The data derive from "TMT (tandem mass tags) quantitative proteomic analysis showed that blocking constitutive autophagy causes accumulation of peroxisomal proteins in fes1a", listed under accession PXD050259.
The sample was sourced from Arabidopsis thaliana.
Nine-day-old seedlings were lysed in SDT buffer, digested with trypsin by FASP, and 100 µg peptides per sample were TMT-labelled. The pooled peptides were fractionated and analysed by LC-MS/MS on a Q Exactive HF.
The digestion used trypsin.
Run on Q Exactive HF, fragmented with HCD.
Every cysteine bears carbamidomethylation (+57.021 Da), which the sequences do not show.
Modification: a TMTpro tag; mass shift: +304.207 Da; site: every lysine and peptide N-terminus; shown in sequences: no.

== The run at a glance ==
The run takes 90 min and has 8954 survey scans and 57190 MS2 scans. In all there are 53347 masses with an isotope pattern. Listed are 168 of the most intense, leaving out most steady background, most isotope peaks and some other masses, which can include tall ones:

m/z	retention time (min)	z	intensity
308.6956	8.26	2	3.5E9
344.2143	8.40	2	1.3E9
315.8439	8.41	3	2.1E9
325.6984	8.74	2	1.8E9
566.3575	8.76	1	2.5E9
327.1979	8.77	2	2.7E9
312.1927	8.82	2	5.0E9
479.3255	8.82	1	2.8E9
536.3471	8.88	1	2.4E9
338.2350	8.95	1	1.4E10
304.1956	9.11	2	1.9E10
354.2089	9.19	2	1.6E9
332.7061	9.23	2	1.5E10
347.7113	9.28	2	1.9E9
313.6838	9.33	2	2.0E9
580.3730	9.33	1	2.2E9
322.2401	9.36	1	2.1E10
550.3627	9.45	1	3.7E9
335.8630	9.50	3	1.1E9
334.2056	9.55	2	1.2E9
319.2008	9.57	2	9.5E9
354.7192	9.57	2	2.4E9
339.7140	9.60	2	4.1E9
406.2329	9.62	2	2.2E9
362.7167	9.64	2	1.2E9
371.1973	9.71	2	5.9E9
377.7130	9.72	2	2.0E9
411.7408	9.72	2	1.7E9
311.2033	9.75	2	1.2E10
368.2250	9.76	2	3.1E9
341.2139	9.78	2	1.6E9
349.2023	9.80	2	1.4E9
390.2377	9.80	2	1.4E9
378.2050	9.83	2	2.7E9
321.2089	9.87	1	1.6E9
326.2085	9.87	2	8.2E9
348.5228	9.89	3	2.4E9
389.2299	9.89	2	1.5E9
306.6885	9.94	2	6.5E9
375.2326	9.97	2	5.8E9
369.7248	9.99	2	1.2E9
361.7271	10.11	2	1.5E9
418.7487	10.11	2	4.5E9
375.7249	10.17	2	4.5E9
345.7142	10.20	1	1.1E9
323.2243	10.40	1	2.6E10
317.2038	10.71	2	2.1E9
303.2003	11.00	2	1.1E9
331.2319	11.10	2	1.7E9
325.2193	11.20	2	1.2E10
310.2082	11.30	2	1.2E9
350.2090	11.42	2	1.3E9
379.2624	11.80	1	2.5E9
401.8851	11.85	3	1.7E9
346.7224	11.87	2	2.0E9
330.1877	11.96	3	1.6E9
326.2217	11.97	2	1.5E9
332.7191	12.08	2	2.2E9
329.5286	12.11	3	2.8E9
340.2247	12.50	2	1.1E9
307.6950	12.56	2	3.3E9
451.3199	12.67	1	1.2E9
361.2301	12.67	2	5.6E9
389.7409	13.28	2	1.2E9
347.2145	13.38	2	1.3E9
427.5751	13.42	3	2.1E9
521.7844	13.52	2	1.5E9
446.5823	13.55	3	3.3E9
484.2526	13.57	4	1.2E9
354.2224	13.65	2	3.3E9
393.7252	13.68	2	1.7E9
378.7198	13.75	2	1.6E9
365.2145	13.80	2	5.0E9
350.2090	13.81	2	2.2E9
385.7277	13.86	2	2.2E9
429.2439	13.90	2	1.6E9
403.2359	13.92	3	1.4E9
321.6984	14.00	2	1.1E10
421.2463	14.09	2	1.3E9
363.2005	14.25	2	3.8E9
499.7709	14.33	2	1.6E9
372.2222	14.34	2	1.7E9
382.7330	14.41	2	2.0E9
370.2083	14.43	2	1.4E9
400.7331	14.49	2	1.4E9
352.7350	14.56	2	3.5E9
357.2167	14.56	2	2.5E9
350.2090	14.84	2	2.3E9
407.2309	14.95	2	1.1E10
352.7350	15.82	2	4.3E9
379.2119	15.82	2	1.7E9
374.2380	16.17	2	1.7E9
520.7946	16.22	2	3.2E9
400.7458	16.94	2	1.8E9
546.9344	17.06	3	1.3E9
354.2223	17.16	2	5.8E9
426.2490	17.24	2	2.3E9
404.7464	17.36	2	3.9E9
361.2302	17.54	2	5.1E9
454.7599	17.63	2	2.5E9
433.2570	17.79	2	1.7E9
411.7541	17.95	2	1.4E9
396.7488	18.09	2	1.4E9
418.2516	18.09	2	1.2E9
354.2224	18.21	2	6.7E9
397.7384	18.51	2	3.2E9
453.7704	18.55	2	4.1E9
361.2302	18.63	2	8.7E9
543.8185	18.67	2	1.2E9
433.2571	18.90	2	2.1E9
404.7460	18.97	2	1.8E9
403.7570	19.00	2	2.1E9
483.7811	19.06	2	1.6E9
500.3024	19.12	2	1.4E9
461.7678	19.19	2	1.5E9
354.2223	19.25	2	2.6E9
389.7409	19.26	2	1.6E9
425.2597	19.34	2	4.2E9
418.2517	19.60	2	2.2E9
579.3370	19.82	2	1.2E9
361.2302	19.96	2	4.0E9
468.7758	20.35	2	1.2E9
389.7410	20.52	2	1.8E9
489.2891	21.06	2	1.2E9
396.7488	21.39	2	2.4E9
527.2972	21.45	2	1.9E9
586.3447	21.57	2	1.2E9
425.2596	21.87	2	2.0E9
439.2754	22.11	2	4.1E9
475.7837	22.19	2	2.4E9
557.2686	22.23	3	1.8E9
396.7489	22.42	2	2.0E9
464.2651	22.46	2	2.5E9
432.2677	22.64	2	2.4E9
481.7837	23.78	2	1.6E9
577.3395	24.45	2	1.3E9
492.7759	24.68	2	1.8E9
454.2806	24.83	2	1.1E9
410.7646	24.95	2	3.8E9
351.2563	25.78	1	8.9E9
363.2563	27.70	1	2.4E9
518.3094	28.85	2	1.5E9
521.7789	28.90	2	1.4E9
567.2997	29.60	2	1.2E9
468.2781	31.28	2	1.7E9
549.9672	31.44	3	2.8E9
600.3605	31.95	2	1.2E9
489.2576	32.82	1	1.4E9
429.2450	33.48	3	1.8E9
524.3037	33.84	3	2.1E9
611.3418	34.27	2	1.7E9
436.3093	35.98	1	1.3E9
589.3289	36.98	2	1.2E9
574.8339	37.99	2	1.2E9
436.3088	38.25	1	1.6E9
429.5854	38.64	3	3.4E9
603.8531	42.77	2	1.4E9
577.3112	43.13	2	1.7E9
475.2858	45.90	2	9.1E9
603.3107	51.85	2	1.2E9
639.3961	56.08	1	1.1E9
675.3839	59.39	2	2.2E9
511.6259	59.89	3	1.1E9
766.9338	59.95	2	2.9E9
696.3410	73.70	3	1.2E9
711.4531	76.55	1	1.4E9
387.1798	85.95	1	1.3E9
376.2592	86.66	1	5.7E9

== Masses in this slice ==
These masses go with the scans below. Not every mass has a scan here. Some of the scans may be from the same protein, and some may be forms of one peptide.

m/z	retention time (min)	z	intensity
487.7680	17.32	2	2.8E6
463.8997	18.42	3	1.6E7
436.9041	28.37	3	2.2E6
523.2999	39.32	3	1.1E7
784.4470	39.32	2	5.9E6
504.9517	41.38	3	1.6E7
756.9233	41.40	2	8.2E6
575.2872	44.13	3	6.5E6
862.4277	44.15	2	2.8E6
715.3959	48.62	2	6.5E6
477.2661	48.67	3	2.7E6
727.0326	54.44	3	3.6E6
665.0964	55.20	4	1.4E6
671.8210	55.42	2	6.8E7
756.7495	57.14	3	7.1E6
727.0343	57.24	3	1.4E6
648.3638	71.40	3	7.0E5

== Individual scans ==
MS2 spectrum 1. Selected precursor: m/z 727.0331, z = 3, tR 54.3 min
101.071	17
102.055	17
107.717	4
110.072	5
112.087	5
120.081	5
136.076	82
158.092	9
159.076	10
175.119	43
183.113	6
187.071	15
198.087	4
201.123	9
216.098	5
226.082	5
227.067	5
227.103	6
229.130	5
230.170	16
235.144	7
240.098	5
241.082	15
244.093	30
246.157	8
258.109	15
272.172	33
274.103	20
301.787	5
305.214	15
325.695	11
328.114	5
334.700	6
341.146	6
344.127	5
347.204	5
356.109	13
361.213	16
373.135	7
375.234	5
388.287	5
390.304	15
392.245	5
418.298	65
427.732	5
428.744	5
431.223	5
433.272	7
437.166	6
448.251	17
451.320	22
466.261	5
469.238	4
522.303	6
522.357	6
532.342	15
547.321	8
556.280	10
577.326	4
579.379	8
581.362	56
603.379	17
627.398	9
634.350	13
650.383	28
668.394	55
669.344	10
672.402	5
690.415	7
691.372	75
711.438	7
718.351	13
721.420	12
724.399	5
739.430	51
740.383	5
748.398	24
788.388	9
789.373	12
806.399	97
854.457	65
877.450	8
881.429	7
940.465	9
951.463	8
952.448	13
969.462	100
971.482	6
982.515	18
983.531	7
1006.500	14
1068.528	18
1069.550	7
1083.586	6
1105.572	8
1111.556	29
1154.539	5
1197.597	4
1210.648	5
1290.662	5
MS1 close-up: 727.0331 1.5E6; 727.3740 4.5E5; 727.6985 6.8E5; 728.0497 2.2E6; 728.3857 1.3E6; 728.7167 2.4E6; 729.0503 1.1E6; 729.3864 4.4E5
Proposed peptides:
1. IYSADQEVYN[Deamidated]GSVTTAR - 0.99
Explained peaks: 101.071 Q immonium; 102.055 E immonium; 112.087 R-NH3 immonium; 136.076 Y immonium; 158.092 y1-NH3; 159.076 int. SA; 175.119 y1; 183.113 int. VT-H2O; 187.071 int. AD; 201.123 int. VT; 216.098 int. DQ-CO; 229.130 y2-NH3; 240.098 int. QE-H2O; 244.093 int. DQ; 246.157 y2; 258.109 int. QE; 274.103 int. SAD; 305.214 intact tag; 347.204 y3; 373.135 int. DQE; 390.304 a1; 418.298 b1; 431.223 y4-NH3; 437.166 int. YSAD; 448.251 y4; 547.321 y5; 581.362 b2; 634.350 y6; 650.383 b3-H2O; 668.394 b3; 691.372 y7; 711.438 a4; 721.420 b4-H2O; 739.430 b4; 788.388 y8-H2O; 789.373 y8-NH3; 806.399 y8; 854.457 b5; 969.462 y9; 982.515 b6; 1068.528 y10; 1111.556 b7

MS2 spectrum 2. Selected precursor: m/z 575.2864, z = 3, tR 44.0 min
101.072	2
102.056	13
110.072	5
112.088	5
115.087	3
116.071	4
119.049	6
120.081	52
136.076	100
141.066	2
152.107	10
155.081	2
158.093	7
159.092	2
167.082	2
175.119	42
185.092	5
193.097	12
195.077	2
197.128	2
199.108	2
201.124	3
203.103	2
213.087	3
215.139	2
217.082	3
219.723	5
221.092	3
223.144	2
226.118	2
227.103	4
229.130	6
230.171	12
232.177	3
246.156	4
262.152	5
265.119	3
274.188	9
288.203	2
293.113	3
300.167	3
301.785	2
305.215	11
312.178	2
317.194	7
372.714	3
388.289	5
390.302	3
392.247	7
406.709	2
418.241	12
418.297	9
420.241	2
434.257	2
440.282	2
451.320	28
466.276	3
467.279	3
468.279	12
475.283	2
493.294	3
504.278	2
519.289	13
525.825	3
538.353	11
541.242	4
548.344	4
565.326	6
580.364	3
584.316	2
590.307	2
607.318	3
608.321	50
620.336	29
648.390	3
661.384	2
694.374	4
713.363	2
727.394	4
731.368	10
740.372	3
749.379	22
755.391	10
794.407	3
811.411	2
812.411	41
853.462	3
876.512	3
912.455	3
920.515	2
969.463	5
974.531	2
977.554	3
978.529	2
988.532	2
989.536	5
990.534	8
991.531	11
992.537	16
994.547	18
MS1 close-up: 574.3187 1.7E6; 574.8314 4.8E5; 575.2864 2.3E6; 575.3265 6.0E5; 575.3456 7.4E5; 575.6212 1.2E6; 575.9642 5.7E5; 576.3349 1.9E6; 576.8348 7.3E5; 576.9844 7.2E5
Proposed peptides:
1. STDFGYETTTAAR - 0.99
Explained peaks: 102.056 E immonium; 112.088 R-NH3 immonium; 120.081 F immonium; 136.076 Y immonium; 158.093 y1-NH3; 175.119 y1; 185.092 int. TT-H2O; 193.097 int. GY-CO; 203.103 int. TT; 217.082 int. TD; 221.092 int. GY; 229.130 y2-NH3; 246.156 y2; 265.119 int. YE-CO; 293.113 int. YE; 300.167 y3-NH3; 305.215 intact tag; 317.194 y3; 392.247 b1; 418.241 y4; 475.283 b2-H2O; 493.294 b2; 519.289 y5; 590.307 b3-H2O; 608.321 b3; 620.336 y6; 727.394 a4; 731.368 y7-H2O; 749.379 y7; 755.391 b4; 794.407 b5-H2O; 812.411 b5; 969.463 y9

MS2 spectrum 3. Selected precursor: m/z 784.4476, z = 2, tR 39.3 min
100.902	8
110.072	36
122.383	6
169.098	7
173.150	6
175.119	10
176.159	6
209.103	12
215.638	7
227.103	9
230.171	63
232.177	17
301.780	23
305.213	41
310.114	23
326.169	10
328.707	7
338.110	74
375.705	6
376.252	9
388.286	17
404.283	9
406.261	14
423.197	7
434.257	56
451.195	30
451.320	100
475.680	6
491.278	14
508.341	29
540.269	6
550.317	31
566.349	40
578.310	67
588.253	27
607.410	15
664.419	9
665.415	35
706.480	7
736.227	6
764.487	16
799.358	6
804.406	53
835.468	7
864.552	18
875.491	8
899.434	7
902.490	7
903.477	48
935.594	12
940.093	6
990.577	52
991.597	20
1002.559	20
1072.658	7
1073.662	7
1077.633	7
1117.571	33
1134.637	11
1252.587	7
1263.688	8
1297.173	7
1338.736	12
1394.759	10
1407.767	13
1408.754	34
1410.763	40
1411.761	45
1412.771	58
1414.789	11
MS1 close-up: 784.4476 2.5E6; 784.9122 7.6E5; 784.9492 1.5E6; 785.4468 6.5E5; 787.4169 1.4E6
Proposed peptides:
1. EGSPEVVDK - 0.99
Explained peaks: 305.213 intact tag; 326.169 int. PEV; 406.261 a1; 434.257 b1; 451.320 y1; 491.278 b2; 540.269 int. PEVVD; 550.317 a3; 566.349 y2; 578.310 b3; 665.415 y3; 764.487 y4; 804.406 b5; 903.477 b6; 990.577 y6; 1117.571 b8; 1134.637 y8

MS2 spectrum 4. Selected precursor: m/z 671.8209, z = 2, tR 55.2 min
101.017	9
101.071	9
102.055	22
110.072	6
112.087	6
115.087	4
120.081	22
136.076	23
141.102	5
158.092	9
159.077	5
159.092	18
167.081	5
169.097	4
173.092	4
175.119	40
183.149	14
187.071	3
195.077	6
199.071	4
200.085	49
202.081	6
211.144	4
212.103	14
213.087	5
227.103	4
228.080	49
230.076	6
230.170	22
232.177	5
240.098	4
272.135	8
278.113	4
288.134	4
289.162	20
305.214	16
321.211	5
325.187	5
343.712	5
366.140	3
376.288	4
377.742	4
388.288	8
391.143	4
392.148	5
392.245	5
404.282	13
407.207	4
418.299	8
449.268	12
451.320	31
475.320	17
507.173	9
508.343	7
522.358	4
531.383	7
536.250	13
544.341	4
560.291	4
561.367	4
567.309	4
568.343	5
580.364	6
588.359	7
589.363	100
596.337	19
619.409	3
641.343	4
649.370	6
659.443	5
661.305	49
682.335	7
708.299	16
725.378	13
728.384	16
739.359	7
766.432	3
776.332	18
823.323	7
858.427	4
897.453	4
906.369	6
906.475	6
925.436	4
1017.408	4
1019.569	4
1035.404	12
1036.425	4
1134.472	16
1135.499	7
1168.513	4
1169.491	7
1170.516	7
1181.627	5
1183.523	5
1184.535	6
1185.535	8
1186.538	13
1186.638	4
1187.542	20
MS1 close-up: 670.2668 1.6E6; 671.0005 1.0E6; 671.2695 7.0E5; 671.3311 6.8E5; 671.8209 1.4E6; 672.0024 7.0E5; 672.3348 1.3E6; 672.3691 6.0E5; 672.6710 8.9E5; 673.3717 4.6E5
Proposed peptides:
1. FDDGWENR - 0.98
Explained peaks: 102.055 E immonium; 112.087 R-NH3 immonium; 120.081 F immonium; 158.092 y1-NH3; 159.092 W immonium; 175.119 y1; 272.135 y2-NH3; 289.162 y2; 305.214 intact tag; 567.309 b2; 661.305 y5; 682.335 b3; 739.359 b4; 776.332 y6; 925.436 b5; 1168.513 b7

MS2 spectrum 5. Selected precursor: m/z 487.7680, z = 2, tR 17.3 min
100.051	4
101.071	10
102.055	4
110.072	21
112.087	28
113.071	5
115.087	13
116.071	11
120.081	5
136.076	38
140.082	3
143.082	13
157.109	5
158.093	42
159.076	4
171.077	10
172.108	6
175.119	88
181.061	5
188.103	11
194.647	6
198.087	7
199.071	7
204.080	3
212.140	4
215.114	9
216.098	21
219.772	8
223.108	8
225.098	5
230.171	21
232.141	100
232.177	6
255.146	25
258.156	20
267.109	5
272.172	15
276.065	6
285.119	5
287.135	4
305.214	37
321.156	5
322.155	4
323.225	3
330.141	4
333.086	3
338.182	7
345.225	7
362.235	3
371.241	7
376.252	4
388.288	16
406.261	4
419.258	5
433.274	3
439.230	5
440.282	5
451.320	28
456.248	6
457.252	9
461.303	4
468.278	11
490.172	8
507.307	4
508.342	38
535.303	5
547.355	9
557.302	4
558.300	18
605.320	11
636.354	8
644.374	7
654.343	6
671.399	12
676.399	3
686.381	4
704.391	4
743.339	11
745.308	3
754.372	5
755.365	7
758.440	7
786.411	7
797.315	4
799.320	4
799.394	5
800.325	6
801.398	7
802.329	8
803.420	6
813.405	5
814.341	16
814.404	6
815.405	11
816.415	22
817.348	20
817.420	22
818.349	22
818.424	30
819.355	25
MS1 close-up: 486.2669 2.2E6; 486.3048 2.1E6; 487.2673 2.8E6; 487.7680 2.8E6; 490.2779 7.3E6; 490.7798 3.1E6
Proposed peptides: no peptide assigned

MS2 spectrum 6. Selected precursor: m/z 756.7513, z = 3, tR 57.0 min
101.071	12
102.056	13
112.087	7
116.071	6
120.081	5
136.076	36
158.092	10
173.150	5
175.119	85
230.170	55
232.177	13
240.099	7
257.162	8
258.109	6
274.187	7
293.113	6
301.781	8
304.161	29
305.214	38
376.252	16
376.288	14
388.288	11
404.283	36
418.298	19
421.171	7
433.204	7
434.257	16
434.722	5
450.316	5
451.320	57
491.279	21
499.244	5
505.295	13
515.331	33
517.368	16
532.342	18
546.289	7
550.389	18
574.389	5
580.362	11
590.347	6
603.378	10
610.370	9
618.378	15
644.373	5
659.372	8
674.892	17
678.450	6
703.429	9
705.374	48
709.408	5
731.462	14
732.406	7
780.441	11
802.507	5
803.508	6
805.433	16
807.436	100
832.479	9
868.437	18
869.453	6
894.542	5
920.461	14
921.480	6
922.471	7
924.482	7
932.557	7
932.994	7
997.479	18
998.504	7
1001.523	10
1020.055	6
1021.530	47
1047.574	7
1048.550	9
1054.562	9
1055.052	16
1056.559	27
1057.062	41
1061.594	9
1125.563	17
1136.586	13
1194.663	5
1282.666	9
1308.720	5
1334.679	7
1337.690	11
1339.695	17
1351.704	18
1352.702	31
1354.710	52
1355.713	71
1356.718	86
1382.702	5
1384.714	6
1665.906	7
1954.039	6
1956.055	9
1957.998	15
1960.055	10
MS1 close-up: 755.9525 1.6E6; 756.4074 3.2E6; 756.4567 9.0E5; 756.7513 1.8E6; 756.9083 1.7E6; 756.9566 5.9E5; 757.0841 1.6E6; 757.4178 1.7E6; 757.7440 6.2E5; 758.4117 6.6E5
Proposed peptides:
1. VQASDDEAGKLLEER - 0.99
Explained peaks: 101.071 Q immonium; 102.056 E immonium; 112.087 R-NH3 immonium; 158.092 y1-NH3; 175.119 y1; 304.161 y2; 305.214 intact tag; 376.288 a1; 404.283 b1; 433.204 y3; 532.342 b2; 546.289 y4; 603.378 b3; 610.370 y8++; 659.372 y5; 674.892 y9++; 732.406 y10++; 805.433 b5; 920.461 b6; 1047.574 b14++

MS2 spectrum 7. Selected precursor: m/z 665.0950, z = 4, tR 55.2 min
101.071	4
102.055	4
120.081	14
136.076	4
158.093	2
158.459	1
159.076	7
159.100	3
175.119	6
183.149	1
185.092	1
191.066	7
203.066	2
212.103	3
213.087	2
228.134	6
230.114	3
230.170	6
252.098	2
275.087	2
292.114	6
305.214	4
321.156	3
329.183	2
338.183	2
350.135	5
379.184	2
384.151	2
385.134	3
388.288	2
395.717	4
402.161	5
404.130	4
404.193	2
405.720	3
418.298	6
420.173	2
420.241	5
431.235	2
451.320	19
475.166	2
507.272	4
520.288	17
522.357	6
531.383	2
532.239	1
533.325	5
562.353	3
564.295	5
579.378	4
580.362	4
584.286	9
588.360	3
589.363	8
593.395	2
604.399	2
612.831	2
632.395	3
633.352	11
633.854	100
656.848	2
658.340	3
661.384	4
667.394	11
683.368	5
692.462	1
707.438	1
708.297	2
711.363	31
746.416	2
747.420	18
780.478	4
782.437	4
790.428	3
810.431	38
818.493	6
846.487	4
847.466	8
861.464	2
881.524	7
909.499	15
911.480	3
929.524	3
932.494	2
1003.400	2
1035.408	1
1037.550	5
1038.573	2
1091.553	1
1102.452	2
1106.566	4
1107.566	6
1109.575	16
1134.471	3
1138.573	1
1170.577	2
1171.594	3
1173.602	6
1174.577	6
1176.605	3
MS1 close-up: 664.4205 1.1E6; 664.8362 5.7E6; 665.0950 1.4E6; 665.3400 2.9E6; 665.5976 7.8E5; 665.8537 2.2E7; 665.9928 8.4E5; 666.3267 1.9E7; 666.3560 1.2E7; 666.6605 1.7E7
Proposed peptides:
1. IDQEAAASDGQSGVSDELQK selected as M+1 - 0.98
Explained peaks: 101.071 Q immonium; 102.055 E immonium; 212.103 int. AAS-H2O; 230.114 int. AAS; 305.214 intact tag; 418.298 b1; 451.320 y1; 533.325 b2; 562.353 y2-NH3; 579.378 y2; 661.384 b3; 692.462 y3; 790.428 b4; 861.464 b5; 932.494 b6

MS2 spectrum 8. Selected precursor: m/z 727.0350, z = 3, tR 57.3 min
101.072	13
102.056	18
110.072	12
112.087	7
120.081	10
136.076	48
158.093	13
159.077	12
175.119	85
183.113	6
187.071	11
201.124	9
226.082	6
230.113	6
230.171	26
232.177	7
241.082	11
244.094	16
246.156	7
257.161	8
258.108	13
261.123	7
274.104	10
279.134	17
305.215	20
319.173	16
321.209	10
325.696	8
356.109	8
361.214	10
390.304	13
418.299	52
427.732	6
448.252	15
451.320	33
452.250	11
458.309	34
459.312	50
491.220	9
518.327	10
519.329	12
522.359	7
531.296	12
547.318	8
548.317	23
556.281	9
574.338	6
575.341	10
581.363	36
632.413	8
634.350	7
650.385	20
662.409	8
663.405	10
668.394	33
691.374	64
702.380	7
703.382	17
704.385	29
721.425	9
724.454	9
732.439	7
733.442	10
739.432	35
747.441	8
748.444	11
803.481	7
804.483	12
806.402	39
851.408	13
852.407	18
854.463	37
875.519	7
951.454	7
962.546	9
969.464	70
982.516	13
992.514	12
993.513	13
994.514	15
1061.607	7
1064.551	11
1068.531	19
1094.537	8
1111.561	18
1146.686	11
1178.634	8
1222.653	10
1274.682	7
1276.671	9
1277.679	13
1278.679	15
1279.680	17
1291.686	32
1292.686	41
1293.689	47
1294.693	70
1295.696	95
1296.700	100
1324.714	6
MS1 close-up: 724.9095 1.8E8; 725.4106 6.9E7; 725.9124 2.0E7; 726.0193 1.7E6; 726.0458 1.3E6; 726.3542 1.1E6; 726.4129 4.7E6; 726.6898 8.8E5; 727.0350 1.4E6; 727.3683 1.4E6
The same precursor as scan 1, but 3 min later. Shared peaks include scan 1's y2, y4, y5, y6, y7, y8, y9 and y10.
Proposed peptides:
1. IYSADQEVYN[Deamidated]GSVTTAR - 0.99
Explained peaks: 101.072 Q immonium; 102.056 E immonium; 112.087 R-NH3 immonium; 136.076 Y immonium; 158.093 y1-NH3; 175.119 y1; 246.156 y2; 274.104 int. SAD; 305.215 intact tag; 390.304 a1; 418.299 b1; 448.252 y4; 547.318 y5; 581.363 b2; 634.350 y6; 650.385 b3-H2O; 668.394 b3; 691.374 y7; 721.425 b4-H2O; 739.432 b4; 806.402 y8; 854.463 b5; 951.454 y9-H2O; 969.464 y9; 982.516 b6; 1068.531 y10; 1094.537 b7-NH3; 1111.561 b7

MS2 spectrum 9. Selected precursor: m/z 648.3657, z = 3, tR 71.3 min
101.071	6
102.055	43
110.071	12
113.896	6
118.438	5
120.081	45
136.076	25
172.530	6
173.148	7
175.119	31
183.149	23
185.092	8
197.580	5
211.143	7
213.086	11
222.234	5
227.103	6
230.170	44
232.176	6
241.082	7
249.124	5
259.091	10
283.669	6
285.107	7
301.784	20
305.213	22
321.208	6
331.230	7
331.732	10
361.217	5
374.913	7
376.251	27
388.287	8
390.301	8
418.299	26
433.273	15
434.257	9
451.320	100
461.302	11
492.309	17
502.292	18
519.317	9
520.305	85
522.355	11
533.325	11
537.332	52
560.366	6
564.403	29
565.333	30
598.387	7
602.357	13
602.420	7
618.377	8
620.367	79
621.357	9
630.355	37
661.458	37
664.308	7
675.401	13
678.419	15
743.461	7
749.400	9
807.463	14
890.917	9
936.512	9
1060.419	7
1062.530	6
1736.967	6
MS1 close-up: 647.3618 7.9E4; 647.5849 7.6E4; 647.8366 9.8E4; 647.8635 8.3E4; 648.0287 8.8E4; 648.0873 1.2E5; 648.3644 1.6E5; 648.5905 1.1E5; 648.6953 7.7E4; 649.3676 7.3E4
Proposed peptides:
1. IM[Oxidation]LEEETDPLK selected as M+1 - 0.99
Explained peaks: 102.055 E immonium; 305.213 intact tag; 331.230 y3++; 331.732 y3++ M+1; 390.301 a1; 418.299 b1; 451.320 y1; 537.332 a2; 564.403 y2; 565.333 b2; 661.458 y3; 678.419 b3; 743.461 b4-CH4SO; 807.463 b4; 936.512 b5

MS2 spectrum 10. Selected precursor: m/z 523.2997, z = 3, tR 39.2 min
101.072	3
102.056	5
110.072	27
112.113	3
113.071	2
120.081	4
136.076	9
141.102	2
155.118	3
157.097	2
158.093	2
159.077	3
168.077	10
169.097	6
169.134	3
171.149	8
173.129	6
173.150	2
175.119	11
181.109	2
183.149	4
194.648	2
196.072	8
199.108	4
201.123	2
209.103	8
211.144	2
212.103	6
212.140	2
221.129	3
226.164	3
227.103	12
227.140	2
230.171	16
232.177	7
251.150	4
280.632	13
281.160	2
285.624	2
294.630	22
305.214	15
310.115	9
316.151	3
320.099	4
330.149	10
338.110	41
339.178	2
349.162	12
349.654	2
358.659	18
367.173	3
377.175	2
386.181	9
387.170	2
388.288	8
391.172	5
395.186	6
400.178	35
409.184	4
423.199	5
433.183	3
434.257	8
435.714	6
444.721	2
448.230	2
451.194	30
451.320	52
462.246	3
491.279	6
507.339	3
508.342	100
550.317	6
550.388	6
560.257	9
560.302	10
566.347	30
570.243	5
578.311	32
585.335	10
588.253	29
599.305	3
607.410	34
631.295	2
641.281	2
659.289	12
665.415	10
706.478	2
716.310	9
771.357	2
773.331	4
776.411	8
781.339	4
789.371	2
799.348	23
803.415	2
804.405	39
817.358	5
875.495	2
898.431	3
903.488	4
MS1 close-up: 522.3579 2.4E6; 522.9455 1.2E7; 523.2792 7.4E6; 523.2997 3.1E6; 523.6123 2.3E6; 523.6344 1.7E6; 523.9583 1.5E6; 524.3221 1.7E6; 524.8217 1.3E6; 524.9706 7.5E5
Same neutral mass as scan 3, in a different charge state and at about the same time. The peaks in common include scan 3's b1, b2, b3, b5, y1, y2 and y3.
Proposed peptides:
1. EGSPEVVDK - 0.99
Explained peaks: 102.056 E immonium; 226.164 y1++; 305.214 intact tag; 434.257 b1; 451.320 y1; 491.279 b2; 550.317 a3; 560.302 b3-H2O; 566.347 y2; 578.311 b3; 665.415 y3; 776.411 a5; 804.405 b5

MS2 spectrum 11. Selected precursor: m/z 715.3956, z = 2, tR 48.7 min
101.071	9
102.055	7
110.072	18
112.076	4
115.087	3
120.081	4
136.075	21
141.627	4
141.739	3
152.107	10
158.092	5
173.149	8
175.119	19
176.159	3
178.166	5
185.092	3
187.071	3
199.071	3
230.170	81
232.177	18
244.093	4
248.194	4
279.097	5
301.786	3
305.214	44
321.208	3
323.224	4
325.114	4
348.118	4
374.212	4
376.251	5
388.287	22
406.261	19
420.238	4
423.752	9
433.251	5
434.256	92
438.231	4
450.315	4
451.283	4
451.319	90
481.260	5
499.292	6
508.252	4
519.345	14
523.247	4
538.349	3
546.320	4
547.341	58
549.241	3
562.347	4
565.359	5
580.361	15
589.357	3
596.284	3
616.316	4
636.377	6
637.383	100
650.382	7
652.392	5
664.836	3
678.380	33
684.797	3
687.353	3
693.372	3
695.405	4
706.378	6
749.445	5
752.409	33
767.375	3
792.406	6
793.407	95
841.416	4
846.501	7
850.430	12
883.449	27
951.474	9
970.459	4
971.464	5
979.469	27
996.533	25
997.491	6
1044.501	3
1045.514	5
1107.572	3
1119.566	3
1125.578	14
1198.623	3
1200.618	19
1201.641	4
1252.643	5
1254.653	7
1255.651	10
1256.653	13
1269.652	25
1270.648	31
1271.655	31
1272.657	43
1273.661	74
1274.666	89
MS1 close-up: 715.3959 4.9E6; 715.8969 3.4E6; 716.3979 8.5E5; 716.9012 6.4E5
Proposed peptides:
1. ELMDGEK - 0.85
Explained peaks: 102.055 E immonium; 187.071 int. GE; 305.214 intact tag; 406.261 a1; 434.256 b1; 451.319 y1; 519.345 a2; 547.341 b2; 562.347 y2-H2O; 580.361 y2; 637.383 y3; 650.382 a3; 678.380 b3; 752.409 y4; 793.407 b4; 850.430 b5; 883.449 y5; 951.474 a6; 979.469 b6; 996.533 y6

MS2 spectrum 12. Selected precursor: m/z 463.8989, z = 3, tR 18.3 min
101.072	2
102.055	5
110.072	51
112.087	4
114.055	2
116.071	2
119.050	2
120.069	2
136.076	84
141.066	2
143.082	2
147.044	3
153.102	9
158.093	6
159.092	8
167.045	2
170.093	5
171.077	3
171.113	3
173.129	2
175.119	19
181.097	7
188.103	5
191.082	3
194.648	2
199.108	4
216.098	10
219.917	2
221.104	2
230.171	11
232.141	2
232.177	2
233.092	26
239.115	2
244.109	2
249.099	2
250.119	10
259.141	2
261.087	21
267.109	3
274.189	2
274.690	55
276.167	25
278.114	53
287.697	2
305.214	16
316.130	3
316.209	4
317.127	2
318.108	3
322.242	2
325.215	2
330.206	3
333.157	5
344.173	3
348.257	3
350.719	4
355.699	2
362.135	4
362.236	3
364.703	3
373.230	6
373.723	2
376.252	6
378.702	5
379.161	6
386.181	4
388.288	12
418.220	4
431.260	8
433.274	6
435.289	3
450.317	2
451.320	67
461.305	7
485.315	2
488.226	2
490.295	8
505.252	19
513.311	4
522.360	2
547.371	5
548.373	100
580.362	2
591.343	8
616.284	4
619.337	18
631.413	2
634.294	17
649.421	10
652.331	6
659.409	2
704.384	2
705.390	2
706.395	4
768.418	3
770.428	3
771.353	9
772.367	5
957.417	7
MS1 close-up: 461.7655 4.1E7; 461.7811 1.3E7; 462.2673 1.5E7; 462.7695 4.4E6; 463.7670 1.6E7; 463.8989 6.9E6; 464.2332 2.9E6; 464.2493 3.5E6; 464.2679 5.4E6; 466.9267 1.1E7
Proposed peptides:
1. QGEHESGWR - 0.99
Explained peaks: 101.072 Q immonium; 102.055 E immonium; 110.072 H immonium; 112.087 R-NH3 immonium; 158.093 y1-NH3; 159.092 W immonium; 175.119 y1; 305.214 intact tag; 344.173 y2-NH3; 378.702 b4++; 386.181 y6++; 418.220 y3; 433.274 b1; 488.226 y4-NH3; 490.295 b2; 505.252 y4; 591.343 a3; 616.284 y5-H2O; 619.337 b3; 634.294 y5; 771.353 y6; 957.417 y8

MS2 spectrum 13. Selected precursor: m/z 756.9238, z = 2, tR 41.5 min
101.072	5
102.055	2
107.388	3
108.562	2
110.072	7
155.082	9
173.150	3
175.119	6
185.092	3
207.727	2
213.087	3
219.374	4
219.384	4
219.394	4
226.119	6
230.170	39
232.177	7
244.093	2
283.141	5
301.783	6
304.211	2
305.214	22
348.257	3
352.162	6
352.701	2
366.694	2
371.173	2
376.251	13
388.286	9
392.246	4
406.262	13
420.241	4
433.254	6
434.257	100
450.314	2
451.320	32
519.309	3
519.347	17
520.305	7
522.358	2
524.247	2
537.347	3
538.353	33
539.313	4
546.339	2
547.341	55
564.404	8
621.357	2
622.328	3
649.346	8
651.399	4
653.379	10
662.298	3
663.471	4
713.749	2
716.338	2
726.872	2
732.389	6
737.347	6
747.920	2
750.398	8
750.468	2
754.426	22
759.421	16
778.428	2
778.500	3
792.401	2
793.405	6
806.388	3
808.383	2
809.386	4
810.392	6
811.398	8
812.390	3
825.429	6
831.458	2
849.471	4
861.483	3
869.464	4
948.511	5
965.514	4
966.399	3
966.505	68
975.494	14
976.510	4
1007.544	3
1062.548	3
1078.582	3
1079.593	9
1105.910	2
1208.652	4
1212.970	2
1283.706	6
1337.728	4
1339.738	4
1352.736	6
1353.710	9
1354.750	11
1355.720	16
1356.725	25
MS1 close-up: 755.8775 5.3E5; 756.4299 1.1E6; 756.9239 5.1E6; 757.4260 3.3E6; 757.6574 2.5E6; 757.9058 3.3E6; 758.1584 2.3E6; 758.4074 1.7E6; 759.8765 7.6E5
Proposed peptides:
1. EIPDTDSK - 0.99
Explained peaks: 102.055 E immonium; 185.092 int. PD-CO; 213.087 int. PD; 305.214 intact tag; 406.262 a1; 434.257 b1; 451.320 y1; 519.347 a2; 538.353 y2; 547.341 b2; 653.379 y3; 747.920 precursor-H2O++; 754.426 y4; 759.421 b4; 966.505 y6; 975.494 b6; 1079.593 y7

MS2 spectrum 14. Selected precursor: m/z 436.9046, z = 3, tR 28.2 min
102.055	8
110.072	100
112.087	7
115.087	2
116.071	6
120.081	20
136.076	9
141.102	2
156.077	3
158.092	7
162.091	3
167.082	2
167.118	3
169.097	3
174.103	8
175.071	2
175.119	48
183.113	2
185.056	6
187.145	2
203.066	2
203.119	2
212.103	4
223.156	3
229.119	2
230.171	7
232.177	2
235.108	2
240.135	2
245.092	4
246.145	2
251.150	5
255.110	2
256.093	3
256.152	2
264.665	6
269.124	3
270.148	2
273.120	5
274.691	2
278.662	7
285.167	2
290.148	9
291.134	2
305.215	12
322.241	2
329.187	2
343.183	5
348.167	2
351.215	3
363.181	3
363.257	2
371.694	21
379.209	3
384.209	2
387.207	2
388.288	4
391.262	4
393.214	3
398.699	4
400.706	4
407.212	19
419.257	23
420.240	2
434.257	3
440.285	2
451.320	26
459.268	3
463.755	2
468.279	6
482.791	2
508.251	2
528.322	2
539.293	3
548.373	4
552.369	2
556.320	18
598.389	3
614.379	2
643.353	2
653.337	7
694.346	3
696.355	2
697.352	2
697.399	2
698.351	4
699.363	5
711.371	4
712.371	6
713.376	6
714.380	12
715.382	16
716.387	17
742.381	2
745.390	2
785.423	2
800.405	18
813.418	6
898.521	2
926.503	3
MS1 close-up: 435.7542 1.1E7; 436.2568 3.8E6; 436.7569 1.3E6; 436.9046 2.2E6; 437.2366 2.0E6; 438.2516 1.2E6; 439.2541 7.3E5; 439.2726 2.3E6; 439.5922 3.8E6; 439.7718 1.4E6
Proposed peptides:
1. NHEGALHLN - 0.98
Explained peaks: 102.055 E immonium; 110.072 H immonium; 229.119 y2-NH3; 240.135 y4-NH3++; 246.145 y2; 270.148 b2-NH3++; 278.662 b2++; 305.215 intact tag; 343.183 b3++; 363.181 b4-NH3++; 371.694 b4++; 379.209 int. GALH; 391.262 a1; 398.699 b5-NH3++; 407.212 b5++; 419.257 b1; 463.755 b6++; 528.322 a2; 539.293 b2-NH3; 556.320 b2; 742.381 b4; 785.423 a5; 813.418 b5; 926.503 b6

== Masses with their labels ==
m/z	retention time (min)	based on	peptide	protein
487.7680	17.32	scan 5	unassigned	-
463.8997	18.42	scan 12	QGEHESGWR	CYS6
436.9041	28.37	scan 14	NHEGALHLN	CYS6
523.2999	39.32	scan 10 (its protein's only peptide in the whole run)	EGSPEVVDK	CYP21-4 (rests on one peptide)
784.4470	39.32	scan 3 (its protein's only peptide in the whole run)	EGSPEVVDK	CYP21-4 (rests on one peptide)
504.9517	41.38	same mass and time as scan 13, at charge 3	EIPDTDSK	CRT2
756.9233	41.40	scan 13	EIPDTDSK	CRT2
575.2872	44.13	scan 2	STDFGYETTTAAR	PEX14
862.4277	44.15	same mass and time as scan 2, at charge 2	STDFGYETTTAAR	PEX14
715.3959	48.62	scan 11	ELMDGEK	UGT85A1 (or a close relative)
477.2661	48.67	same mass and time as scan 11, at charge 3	ELMDGEK	UGT85A1 (or a close relative)
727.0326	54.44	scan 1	IYSADQEVYN[Deamidated]GSVTTAR	PEX14
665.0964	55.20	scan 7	IDQEAAASDGQSGVSDELQK selected as M+1	PEX14
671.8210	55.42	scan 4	FDDGWENR	CRT2
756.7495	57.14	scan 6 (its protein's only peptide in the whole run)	VQASDDEAGKLLEER	At2g25520 (rests on one peptide)
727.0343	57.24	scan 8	IYSADQEVYN[Deamidated]GSVTTAR	PEX14
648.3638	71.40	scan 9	IM[Oxidation]LEEETDPLK selected as M+1	PEX14

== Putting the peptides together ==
- Scans 1, 2, 7, 8 and 9: 4 peptides of Peroxisomal membrane protein PEX14 (PEX14, Q9FXT6). These scans cover residues 188-198, 276-292, 394-406 and 454-473 of its 507 residues.
- Scans 4 and 13: 2 peptides of Calreticulin-2 (CRT2, Q38858). These scans cover residues 30-37 and 245-252 of its 424 residues.
- Scans 12 and 14: 2 peptides of Cysteine proteinase inhibitor 6 (CYS6, Q8H0X6). These scans cover residues 140-148 and 219-227 of its 234 residues.